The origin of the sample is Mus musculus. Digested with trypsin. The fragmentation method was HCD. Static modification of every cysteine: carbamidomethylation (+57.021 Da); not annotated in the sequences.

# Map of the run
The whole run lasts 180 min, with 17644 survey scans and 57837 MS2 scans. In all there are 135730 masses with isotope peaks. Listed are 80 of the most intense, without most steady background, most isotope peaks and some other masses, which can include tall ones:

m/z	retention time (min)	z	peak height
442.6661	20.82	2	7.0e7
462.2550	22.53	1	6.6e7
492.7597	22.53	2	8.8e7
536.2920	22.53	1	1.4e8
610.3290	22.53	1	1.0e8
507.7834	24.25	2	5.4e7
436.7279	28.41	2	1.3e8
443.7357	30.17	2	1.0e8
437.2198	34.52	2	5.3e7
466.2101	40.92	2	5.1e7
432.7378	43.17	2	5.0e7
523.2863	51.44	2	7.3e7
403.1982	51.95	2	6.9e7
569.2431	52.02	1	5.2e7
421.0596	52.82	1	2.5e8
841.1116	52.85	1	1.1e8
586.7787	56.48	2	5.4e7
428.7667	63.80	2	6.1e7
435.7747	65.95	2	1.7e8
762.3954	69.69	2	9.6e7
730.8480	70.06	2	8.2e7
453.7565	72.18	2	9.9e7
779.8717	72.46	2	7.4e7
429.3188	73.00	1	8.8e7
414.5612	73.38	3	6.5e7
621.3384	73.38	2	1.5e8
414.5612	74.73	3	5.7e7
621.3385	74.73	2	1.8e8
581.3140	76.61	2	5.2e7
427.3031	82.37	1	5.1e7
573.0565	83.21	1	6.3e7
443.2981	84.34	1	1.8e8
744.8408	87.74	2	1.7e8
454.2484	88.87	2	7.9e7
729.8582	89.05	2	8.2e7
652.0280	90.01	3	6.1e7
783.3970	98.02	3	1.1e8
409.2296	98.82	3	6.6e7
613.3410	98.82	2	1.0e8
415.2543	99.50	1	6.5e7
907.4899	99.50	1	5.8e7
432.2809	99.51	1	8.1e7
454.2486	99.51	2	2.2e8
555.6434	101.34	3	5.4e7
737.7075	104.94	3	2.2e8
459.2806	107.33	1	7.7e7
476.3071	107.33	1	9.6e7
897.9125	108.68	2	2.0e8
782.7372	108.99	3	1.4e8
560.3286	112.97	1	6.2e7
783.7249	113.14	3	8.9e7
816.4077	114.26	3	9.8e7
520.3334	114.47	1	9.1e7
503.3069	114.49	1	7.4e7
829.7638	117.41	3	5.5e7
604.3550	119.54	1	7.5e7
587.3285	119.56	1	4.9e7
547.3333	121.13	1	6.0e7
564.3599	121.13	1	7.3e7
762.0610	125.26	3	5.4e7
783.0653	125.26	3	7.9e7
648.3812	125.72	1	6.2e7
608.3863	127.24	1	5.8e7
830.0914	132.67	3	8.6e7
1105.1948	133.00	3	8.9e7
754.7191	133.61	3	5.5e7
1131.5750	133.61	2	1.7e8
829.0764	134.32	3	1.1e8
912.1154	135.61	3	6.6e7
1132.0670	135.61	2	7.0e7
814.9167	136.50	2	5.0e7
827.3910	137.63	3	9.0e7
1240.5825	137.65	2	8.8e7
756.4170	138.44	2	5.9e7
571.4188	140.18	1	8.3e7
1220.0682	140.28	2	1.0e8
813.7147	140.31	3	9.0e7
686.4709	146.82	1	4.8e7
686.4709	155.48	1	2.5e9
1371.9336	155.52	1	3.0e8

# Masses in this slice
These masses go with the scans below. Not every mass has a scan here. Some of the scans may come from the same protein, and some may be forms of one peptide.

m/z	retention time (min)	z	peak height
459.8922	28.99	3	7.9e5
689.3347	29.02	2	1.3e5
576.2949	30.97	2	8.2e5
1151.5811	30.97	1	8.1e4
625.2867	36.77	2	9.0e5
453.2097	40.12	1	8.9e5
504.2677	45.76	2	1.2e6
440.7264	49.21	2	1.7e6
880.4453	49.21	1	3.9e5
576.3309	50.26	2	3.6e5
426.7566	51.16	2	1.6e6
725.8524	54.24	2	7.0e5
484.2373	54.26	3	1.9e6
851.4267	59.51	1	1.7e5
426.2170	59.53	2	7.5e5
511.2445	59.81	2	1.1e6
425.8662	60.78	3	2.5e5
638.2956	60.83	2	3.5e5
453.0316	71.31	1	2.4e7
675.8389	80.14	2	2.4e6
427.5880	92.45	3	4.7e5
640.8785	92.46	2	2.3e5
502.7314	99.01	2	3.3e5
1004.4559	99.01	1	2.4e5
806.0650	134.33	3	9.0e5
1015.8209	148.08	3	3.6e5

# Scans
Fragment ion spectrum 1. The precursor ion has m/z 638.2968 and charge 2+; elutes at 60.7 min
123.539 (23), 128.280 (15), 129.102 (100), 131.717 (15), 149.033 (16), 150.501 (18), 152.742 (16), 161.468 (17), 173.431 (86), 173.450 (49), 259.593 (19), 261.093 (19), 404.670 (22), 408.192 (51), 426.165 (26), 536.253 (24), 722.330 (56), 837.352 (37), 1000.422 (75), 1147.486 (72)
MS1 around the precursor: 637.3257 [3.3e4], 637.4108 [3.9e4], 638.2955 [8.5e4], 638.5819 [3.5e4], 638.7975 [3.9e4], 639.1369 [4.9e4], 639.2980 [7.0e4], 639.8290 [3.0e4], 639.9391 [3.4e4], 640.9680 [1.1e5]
Match: KFYDWQCTK (99%)
Source protein: Serine/threonine-protein kinase 31 (Stk31, Q99MW1)
Peaks accounted for: 129.10 -> y1-H2O; 408.19 -> y3; 426.17 -> internal FYD; 536.25 -> y4; 722.33 -> y5; 837.35 -> y6; 1000.42 -> y7; 1147.49 -> y8

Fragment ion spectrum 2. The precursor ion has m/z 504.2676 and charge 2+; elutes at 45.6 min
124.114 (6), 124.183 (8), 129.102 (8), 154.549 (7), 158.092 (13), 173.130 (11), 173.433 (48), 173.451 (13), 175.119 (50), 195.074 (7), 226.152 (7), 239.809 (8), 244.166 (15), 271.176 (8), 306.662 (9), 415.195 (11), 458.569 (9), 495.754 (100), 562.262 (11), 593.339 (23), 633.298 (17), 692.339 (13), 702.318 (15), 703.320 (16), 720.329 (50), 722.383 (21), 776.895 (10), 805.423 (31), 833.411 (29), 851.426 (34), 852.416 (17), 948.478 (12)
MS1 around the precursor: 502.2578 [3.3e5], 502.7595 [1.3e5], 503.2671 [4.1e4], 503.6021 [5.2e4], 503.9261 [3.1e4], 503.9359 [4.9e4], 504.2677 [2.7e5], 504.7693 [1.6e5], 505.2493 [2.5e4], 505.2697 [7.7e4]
Match: REEFASIR (99%)
Source protein: Serine/threonine-protein kinase 31 (Stk31, Q99MW1)
Peaks accounted for: 158.09 -> y1-NH3; 175.12 -> y1; 271.18 -> y2-NH3; 415.20 -> b3; 495.75 -> parent-NH3²⁺; 562.26 -> b4; 593.34 -> y5; 633.30 -> b5; 692.34 -> a6; 702.32 -> b6-H2O; 720.33 -> b6; 722.38 -> y6; 805.42 -> a7; 833.41 -> b7; 851.43 -> y7

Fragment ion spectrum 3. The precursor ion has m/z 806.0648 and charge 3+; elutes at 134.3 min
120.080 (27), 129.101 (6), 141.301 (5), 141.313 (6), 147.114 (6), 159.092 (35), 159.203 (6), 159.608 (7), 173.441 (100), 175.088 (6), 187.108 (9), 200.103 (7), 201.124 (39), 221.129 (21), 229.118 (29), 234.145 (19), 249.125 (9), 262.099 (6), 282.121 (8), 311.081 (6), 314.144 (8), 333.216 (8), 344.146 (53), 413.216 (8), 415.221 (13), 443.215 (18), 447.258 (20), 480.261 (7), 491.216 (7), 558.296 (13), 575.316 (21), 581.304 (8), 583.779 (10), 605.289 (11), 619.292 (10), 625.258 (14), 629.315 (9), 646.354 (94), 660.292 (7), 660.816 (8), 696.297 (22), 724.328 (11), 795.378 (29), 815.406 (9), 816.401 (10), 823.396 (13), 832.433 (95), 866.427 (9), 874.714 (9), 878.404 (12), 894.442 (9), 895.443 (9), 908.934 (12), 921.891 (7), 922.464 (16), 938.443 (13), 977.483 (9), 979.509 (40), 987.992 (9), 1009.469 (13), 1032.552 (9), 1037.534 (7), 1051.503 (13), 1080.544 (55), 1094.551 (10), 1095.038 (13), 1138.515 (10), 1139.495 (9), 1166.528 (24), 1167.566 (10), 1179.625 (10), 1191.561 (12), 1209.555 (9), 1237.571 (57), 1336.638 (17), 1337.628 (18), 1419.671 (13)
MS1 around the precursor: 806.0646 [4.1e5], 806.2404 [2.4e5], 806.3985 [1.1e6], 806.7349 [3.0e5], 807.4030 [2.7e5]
Match: VEDVVGSHVEDAVTFWAQNVSK (98%)
Source protein: Serine/threonine-protein kinase 31 (Stk31, Q99MW1)
Peaks accounted for: 120.08 -> Imm-F; 147.11 -> y1; 159.09 -> Imm-W; 187.11 -> internal VS; 200.10 -> internal AQ; 201.12 -> a2; 221.13 -> internal TF-CO; 229.12 -> b2; 234.15 -> y2; 249.13 -> internal TF; 282.12 -> internal GSH; 314.14 -> internal AQN; 333.22 -> y3; 344.15 -> b3; 413.22 -> internal AQNV; 415.22 -> a4; 443.22 -> b4; 447.26 -> y4; 558.30 -> y5-NH3; 575.32 -> y5; 581.30 -> b6-H2O; 583.78 -> b11²⁺; 619.29 -> b12²⁺; 629.32 -> y6-NH3; 646.35 -> y6; 815.41 -> y7-NH3; 823.40 -> b8; 832.43 -> y7; 922.46 -> b9; 979.51 -> y8; 1051.50 -> b10; 1080.54 -> y9; 1094.55 -> y20²⁺; 1166.53 -> b11; 1179.63 -> y10; 1237.57 -> b12; 1336.64 -> b13; 1419.67 -> b14-H2O

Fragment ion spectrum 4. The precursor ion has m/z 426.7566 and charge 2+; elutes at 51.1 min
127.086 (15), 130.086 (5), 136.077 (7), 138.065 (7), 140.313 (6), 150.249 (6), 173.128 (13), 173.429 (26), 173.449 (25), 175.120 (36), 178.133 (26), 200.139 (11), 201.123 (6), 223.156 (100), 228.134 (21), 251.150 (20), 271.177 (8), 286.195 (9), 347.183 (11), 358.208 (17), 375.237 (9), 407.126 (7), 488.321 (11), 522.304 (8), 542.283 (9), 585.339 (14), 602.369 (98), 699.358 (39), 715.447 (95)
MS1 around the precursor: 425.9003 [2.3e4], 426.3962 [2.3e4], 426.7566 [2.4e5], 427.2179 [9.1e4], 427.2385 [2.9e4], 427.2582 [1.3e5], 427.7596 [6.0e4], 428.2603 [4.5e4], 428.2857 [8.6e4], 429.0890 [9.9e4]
Match: HINISIR (99%)
Source protein: Serine/threonine-protein kinase 31 (Stk31, Q99MW1)
Peaks accounted for: 173.13 -> internal IS-CO; 175.12 -> y1; 200.14 -> internal IN-CO; 201.12 -> internal IS; 223.16 -> a2; 228.13 -> internal IN; 251.15 -> b2; 271.18 -> y2-NH3; 347.18 -> b3-H2O; 358.21 -> y3-NH3; 375.24 -> y3; 488.32 -> y4; 585.34 -> y5-NH3; 602.37 -> y5; 715.45 -> y6

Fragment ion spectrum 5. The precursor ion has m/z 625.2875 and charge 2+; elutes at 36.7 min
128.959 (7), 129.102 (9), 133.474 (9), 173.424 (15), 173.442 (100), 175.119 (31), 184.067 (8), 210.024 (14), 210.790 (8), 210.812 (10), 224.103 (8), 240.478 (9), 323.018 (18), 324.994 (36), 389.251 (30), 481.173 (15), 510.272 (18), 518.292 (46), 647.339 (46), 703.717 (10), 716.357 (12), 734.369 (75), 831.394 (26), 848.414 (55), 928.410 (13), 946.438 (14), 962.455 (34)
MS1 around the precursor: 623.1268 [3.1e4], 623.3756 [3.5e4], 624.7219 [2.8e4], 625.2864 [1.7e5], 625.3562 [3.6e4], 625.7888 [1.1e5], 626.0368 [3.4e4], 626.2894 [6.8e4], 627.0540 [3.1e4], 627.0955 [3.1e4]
Match: EGTNNSEETLR (99%)
Source protein: Serine/threonine-protein kinase 31 (Stk31, Q99MW1)
Peaks accounted for: 175.12 -> y1; 389.25 -> y3; 518.29 -> y4; 647.34 -> y5; 716.36 -> y6-H2O; 734.37 -> y6; 831.39 -> y7-NH3; 848.41 -> y7; 962.46 -> y8

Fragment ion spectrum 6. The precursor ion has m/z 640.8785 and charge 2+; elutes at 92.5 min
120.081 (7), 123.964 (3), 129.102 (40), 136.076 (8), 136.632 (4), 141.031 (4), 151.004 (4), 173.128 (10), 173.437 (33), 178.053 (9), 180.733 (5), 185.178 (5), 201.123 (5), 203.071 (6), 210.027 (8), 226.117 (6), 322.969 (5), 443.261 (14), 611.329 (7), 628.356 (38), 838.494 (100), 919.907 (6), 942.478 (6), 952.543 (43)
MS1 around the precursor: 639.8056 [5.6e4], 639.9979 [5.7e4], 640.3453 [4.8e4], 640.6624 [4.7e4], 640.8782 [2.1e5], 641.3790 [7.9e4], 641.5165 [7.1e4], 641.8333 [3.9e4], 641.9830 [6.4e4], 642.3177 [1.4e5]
Match: SLKNPIPLWGR (90%)
Source protein: Serine/threonine-protein kinase 31 (Stk31, Q99MW1)
Peaks accounted for: 173.13 -> a2; 201.12 -> b2; 443.26 -> b4; 611.33 -> y5-NH3; 628.36 -> y5; 838.49 -> y7; 952.54 -> y8

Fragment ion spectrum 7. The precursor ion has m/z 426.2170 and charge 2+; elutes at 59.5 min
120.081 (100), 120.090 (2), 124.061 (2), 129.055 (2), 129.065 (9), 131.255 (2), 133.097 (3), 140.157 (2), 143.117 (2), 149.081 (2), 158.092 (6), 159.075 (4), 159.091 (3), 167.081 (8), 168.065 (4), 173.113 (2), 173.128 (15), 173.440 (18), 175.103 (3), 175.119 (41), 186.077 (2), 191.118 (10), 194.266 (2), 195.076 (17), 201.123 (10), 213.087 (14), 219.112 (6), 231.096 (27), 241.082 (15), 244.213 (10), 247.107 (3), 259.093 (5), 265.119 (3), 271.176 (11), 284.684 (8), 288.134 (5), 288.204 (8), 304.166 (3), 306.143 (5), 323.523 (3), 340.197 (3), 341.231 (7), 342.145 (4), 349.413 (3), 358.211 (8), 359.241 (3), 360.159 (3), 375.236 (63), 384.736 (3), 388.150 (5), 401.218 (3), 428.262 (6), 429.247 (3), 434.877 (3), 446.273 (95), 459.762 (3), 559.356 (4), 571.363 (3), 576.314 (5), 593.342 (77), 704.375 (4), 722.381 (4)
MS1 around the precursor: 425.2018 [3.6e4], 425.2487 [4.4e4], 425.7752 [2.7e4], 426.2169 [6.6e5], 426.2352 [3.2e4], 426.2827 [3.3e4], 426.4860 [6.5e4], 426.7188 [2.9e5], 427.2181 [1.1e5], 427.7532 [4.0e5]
Compared with scan 2, this peptide measures about 156.10 Da lighter. Shared peaks include scan 2's y1, y5 and y6. Moved by the same mass: that scan's b3 to 259.09 (b2 here).
Match: EEFASIR (99%)
Source protein: Serine/threonine-protein kinase 31 (Stk31, Q99MW1)
Peaks accounted for: 120.08 -> Imm-F; 158.09 -> y1-NH3; 159.08 -> internal AS; 173.13 -> internal SI-CO; 175.12 -> y1; 191.12 -> internal FA-CO; 201.12 -> internal SI; 219.11 -> internal FA; 231.10 -> a2; 241.08 -> b2-H2O; 259.09 -> b2; 271.18 -> y2-NH3; 288.13 -> internal FAS-H2O; 288.20 -> y2; 306.14 -> internal FAS; 358.21 -> y3-NH3; 375.24 -> y3; 388.15 -> b3-H2O; 428.26 -> y4-H2O; 429.25 -> y4-NH3; 446.27 -> y4; 576.31 -> y5-NH3; 593.34 -> y5; 704.38 -> y6-H2O; 722.38 -> y6

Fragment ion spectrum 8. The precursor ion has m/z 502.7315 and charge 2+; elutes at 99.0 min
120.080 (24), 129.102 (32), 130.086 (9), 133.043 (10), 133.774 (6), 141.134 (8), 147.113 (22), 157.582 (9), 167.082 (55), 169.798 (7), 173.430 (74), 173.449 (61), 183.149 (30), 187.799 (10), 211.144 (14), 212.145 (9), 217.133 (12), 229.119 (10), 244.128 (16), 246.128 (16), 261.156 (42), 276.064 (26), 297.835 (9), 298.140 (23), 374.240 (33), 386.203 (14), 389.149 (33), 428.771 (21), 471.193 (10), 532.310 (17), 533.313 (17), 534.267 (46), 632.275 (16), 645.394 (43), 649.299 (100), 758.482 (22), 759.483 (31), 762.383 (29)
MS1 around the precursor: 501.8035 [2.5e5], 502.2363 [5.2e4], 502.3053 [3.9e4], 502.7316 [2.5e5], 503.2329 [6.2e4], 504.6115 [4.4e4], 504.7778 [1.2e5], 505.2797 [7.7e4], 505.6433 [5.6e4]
Match: [-17.0265]-QMIDCLNK (99%)
Source protein: Serine/threonine-protein kinase 31 (Stk31, Q99MW1)
Peaks accounted for: 129.10 -> y1-H2O; 130.09 -> y1-NH3; 133.04 -> Imm-C(cam); 147.11 -> y1; 244.13 -> y2-NH3; 261.16 -> y2; 374.24 -> y3; 389.15 -> internal IDC; 471.19 -> b4; 534.27 -> y4; 632.28 -> y5-NH3; 649.30 -> y5; 762.38 -> y6

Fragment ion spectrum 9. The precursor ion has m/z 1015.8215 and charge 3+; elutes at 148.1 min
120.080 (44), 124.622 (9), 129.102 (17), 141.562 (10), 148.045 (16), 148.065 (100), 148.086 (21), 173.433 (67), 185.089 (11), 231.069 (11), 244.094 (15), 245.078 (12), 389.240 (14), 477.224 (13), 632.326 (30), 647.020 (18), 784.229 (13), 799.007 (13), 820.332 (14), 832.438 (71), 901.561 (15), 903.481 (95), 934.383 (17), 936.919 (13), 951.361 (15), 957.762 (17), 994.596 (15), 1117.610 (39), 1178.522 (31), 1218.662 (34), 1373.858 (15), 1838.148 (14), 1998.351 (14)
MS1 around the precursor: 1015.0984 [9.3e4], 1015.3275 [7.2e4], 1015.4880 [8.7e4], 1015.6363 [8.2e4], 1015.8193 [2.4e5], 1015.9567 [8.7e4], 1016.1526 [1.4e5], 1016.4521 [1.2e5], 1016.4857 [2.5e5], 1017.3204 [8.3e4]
Match: FGNDLSDAMQVLDEGSFTTLASLNELEK selected as M+1 (90%)
Source protein: Serine/threonine-protein kinase 31 (Stk31, Q99MW1)
Peaks accounted for: 120.08 -> Imm-F; 129.10 -> y1-H2O; 244.09 -> internal NE; 245.08 -> internal DE; 389.24 -> y3; 632.33 -> y5; 832.44 -> y7; 903.48 -> y8; 1117.61 -> y10; 1178.52 -> b11; 1218.66 -> y11

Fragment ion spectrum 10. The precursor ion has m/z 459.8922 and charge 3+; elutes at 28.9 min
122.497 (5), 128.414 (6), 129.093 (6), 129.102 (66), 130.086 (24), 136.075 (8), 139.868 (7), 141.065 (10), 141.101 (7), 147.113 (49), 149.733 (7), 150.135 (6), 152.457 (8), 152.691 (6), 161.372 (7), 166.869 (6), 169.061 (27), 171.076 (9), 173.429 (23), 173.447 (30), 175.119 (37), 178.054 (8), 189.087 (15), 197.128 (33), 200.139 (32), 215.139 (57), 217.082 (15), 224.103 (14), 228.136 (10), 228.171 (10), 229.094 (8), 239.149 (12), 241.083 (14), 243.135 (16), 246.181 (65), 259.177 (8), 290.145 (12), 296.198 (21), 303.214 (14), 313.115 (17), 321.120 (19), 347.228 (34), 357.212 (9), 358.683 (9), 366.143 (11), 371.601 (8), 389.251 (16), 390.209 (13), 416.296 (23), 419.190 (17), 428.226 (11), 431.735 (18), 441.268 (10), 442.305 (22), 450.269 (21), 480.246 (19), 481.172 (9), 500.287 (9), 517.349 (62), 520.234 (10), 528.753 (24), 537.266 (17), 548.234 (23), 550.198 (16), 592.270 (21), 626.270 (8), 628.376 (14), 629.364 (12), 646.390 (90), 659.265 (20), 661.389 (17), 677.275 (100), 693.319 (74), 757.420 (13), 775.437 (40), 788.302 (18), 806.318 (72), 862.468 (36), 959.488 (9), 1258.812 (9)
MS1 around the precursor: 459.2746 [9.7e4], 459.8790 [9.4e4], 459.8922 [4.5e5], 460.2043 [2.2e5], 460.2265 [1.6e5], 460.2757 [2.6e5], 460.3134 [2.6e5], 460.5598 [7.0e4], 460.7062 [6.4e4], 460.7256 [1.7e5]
Relative to scan 5, this peptide measures about 128.09 Da heavier. Moved by the same mass: scan 5's y1 to 303.21 (y2 here), y3 to 517.35 (y4 here), y4 to 646.39 (y5 here), y5 to 775.44 (y6 here), y6 to 862.47 (y7 here).
Match: EGTNNSEETLRK (99%)
Source protein: Serine/threonine-protein kinase 31 (Stk31, Q99MW1)
Peaks accounted for: 129.10 -> y1-H2O; 130.09 -> y1-NH3; 147.11 -> y1; 169.06 -> b2-H2O; 200.14 -> y3-NH3²⁺; 259.18 -> y4²⁺; 303.21 -> y2; 416.30 -> y3; 431.74 -> y7²⁺; 480.25 -> y8-NH3²⁺; 500.29 -> internal ETLR; 517.35 -> y4; 537.27 -> y9-NH3²⁺; 628.38 -> y5-H2O; 629.36 -> y5-NH3; 646.39 -> y5; 757.42 -> y6-H2O; 775.44 -> y6; 862.47 -> y7; 959.49 -> y8-NH3

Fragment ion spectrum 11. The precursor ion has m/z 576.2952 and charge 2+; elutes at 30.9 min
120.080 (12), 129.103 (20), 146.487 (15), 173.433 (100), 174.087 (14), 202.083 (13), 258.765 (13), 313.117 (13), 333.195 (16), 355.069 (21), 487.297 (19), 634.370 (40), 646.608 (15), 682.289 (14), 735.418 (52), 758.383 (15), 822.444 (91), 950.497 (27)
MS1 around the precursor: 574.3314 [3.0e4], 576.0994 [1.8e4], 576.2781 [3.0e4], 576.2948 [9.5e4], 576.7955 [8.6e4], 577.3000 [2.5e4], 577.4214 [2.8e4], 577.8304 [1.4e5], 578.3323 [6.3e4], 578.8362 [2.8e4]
Match: SNQSTFSRPK (99%)
Source protein: Serine/threonine-protein kinase 31 (Stk31, Q99MW1)
Peaks accounted for: 120.08 -> Imm-F; 129.10 -> y1-H2O; 174.09 -> a2; 202.08 -> b2; 313.12 -> b3-NH3; 487.30 -> y4; 634.37 -> y5; 735.42 -> y6; 822.44 -> y7; 950.50 -> y8

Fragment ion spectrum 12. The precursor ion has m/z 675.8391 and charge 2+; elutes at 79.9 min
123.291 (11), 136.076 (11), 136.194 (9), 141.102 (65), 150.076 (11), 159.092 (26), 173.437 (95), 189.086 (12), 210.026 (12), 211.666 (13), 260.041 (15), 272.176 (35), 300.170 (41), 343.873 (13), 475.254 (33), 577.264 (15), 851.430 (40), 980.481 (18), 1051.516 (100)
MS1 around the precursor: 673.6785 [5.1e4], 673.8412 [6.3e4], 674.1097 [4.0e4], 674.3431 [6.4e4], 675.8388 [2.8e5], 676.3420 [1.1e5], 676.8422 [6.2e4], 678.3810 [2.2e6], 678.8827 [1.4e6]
Match: IWAEYNVAQEK (90%)
Source protein: Serine/threonine-protein kinase 31 (Stk31, Q99MW1)
Peaks accounted for: 136.08 -> Imm-Y; 159.09 -> Imm-W; 272.18 -> a2; 300.17 -> b2; 475.25 -> y4; 851.43 -> y7; 980.48 -> y8; 1051.52 -> y9

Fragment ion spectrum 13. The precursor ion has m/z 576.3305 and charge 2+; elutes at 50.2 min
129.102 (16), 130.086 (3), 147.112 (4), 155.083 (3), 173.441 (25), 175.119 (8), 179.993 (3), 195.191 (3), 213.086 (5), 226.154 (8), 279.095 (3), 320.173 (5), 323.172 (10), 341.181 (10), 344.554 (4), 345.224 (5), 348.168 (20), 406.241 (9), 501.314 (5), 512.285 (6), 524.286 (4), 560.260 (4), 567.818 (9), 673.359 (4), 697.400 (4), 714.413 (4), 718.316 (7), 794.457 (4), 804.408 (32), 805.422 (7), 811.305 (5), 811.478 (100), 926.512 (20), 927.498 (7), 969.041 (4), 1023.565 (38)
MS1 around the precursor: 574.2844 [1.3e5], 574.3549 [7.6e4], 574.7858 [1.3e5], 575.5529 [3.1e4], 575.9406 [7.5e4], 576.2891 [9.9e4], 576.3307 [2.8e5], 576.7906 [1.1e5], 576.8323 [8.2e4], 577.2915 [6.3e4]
Match: KPDPNQLALR (99%)
Source protein: Serine/threonine-protein kinase 31 (Stk31, Q99MW1)
Peaks accounted for: 175.12 -> y1; 213.09 -> internal PD; 226.15 -> b2; 323.17 -> b3-H2O; 341.18 -> b3; 406.24 -> y7²⁺; 512.29 -> y9²⁺; 567.82 -> parent-NH3²⁺; 697.40 -> y6-NH3; 714.41 -> y6; 794.46 -> y7-NH3; 811.48 -> y7; 926.51 -> y8; 1023.57 -> y9

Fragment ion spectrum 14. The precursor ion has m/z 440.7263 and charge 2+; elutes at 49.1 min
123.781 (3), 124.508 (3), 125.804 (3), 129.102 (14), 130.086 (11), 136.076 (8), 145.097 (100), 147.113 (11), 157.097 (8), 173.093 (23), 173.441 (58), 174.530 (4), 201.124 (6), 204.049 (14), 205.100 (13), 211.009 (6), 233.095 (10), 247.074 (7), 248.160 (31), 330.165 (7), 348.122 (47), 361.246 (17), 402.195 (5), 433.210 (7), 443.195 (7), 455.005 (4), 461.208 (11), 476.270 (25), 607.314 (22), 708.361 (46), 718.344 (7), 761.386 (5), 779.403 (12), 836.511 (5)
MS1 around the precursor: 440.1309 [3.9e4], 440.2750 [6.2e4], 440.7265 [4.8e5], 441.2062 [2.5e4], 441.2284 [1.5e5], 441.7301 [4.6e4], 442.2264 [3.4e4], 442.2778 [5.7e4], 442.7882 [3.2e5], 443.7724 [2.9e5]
Match: TATMDLTK (99%)
Source protein: Serine/threonine-protein kinase 31 (Stk31, Q99MW1)
Peaks accounted for: 129.10 -> y1-H2O; 130.09 -> y1-NH3; 145.10 -> a2; 147.11 -> y1; 173.09 -> b2; 205.10 -> internal TM-CO; 233.10 -> internal TM; 247.07 -> internal MD; 248.16 -> y2; 330.17 -> internal DLT; 348.12 -> internal TMD; 361.25 -> y3; 461.21 -> internal TMDL; 476.27 -> y4; 607.31 -> y5; 708.36 -> y6; 761.39 -> y7-H2O; 779.40 -> y7

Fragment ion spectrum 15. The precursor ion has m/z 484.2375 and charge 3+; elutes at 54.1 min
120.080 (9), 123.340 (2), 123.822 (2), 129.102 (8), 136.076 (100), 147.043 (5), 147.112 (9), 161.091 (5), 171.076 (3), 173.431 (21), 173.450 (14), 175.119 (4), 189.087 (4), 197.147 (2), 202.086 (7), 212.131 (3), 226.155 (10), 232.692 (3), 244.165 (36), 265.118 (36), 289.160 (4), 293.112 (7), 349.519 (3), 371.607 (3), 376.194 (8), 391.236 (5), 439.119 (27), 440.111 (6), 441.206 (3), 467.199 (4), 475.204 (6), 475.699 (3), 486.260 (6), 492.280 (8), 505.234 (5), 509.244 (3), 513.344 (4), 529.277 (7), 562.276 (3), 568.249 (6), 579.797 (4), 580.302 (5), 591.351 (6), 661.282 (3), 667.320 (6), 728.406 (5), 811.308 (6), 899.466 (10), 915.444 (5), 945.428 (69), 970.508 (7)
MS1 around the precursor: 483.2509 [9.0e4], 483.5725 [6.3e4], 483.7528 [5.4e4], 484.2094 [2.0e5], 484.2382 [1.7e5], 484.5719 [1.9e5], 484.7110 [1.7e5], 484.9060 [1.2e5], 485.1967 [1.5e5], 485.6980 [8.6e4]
Match: YETSAGNHVTFPK (99%)
Source protein: Serine/threonine-protein kinase 31 (Stk31, Q99MW1)
Peaks accounted for: 120.08 -> Imm-F; 129.10 -> y1-H2O; 136.08 -> Imm-Y; 147.11 -> y1; 161.09 -> internal TS-CO; 171.08 -> internal TS-H2O; 189.09 -> internal TS; 226.16 -> y2-H2O; 244.17 -> y2; 265.12 -> a2; 293.11 -> b2; 391.24 -> y3; 492.28 -> y4; 529.28 -> y10²⁺; 579.80 -> y11²⁺; 580.30 -> y11²⁺+i; 591.35 -> y5; 728.41 -> y6; 899.47 -> y8; 970.51 -> y9

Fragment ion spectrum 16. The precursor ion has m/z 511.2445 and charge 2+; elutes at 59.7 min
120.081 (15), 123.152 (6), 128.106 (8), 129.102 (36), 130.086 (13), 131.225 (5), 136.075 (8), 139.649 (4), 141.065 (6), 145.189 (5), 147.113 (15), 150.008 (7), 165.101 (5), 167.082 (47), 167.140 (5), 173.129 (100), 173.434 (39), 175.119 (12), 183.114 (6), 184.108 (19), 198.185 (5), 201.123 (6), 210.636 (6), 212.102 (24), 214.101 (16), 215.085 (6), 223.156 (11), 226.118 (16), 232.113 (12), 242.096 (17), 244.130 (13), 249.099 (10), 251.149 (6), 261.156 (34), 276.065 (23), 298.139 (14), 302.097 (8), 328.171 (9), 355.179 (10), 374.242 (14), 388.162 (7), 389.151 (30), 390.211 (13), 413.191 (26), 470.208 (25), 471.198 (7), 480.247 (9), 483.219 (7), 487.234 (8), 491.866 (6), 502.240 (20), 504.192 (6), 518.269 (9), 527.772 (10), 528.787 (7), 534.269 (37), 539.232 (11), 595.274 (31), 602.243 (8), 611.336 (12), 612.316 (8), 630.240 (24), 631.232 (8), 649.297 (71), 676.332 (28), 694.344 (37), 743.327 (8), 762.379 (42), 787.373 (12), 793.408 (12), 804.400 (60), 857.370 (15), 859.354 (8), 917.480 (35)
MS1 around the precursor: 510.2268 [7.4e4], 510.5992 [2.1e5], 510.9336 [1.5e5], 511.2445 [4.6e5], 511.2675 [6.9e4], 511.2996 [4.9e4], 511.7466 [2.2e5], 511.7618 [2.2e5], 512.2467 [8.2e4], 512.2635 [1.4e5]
Relative to scan 8, this peptide measures about 17.03 Da heavier. The peaks in common include scan 8's y1, y2, y3, y4, y5 and y6.
Match: QMIDCLNK (99%)
Source protein: Serine/threonine-protein kinase 31 (Stk31, Q99MW1)
Peaks accounted for: 129.10 -> y1-H2O; 130.09 -> y1-NH3; 147.11 -> y1; 232.11 -> a2; 242.10 -> b2-H2O; 244.13 -> y2-NH3; 261.16 -> y2; 355.18 -> b3-H2O; 374.24 -> y3; 388.16 -> internal CLN; 389.15 -> internal IDC; 470.21 -> b4-H2O; 502.24 -> parent-H2O²⁺; 534.27 -> y4; 630.24 -> b5-H2O; 649.30 -> y5; 743.33 -> b6-H2O; 762.38 -> y6; 857.37 -> b7-H2O
Likely interfering peptide: SIFQHIQSAQSQR (3+, m/z 510.60): 175.12 -> y1; 201.12 -> b2; 390.21 -> y3; 518.27 -> y4; 804.40 -> y7; 917.48 -> y8

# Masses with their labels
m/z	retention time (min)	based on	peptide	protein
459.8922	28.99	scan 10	EGTNNSEETLRK	Stk31
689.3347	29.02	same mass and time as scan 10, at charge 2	EGTNNSEETLRK	Stk31
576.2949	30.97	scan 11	SNQSTFSRPK	Stk31
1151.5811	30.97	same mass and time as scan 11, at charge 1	SNQSTFSRPK	Stk31
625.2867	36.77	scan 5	EGTNNSEETLR	Stk31
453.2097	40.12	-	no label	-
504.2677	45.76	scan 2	REEFASIR	Stk31
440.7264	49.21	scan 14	TATMDLTK	Stk31
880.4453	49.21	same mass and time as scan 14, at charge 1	TATMDLTK	Stk31
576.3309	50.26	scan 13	KPDPNQLALR	Stk31
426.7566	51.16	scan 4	HINISIR	Stk31
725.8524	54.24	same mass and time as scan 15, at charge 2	YETSAGNHVTFPK	Stk31
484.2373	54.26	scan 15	YETSAGNHVTFPK	Stk31
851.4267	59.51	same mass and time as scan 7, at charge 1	EEFASIR	Stk31
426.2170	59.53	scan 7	EEFASIR	Stk31
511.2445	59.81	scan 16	QMIDCLNK	Stk31
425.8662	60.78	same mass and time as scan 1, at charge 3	KFYDWQCTK	Stk31
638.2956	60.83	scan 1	KFYDWQCTK	Stk31
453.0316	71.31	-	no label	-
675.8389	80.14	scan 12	IWAEYNVAQEK	Stk31
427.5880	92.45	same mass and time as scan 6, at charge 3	SLKNPIPLWGR	Stk31
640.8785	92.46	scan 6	SLKNPIPLWGR	Stk31
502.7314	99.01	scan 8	[-17.0265]-QMIDCLNK	Stk31
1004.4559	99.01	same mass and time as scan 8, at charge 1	[-17.0265]-QMIDCLNK	Stk31
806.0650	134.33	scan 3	VEDVVGSHVEDAVTFWAQNVSK	Stk31
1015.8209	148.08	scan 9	FGNDLSDAMQVLDEGSFTTLASLNELEK selected as M+1	Stk31

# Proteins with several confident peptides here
- Scans 1, 2, 3, 4, 5, 6, 7, 8, 9, 10, 11, 12, 13, 14, 15 and 16: 15 peptides of Serine/threonine-protein kinase 31 (Stk31, Q99MW1). These scans cover residues 33-54, 225-245, 247-256, 269-281, 343-350, 379-424, 487-514 and 616-623 of its 1018 residues.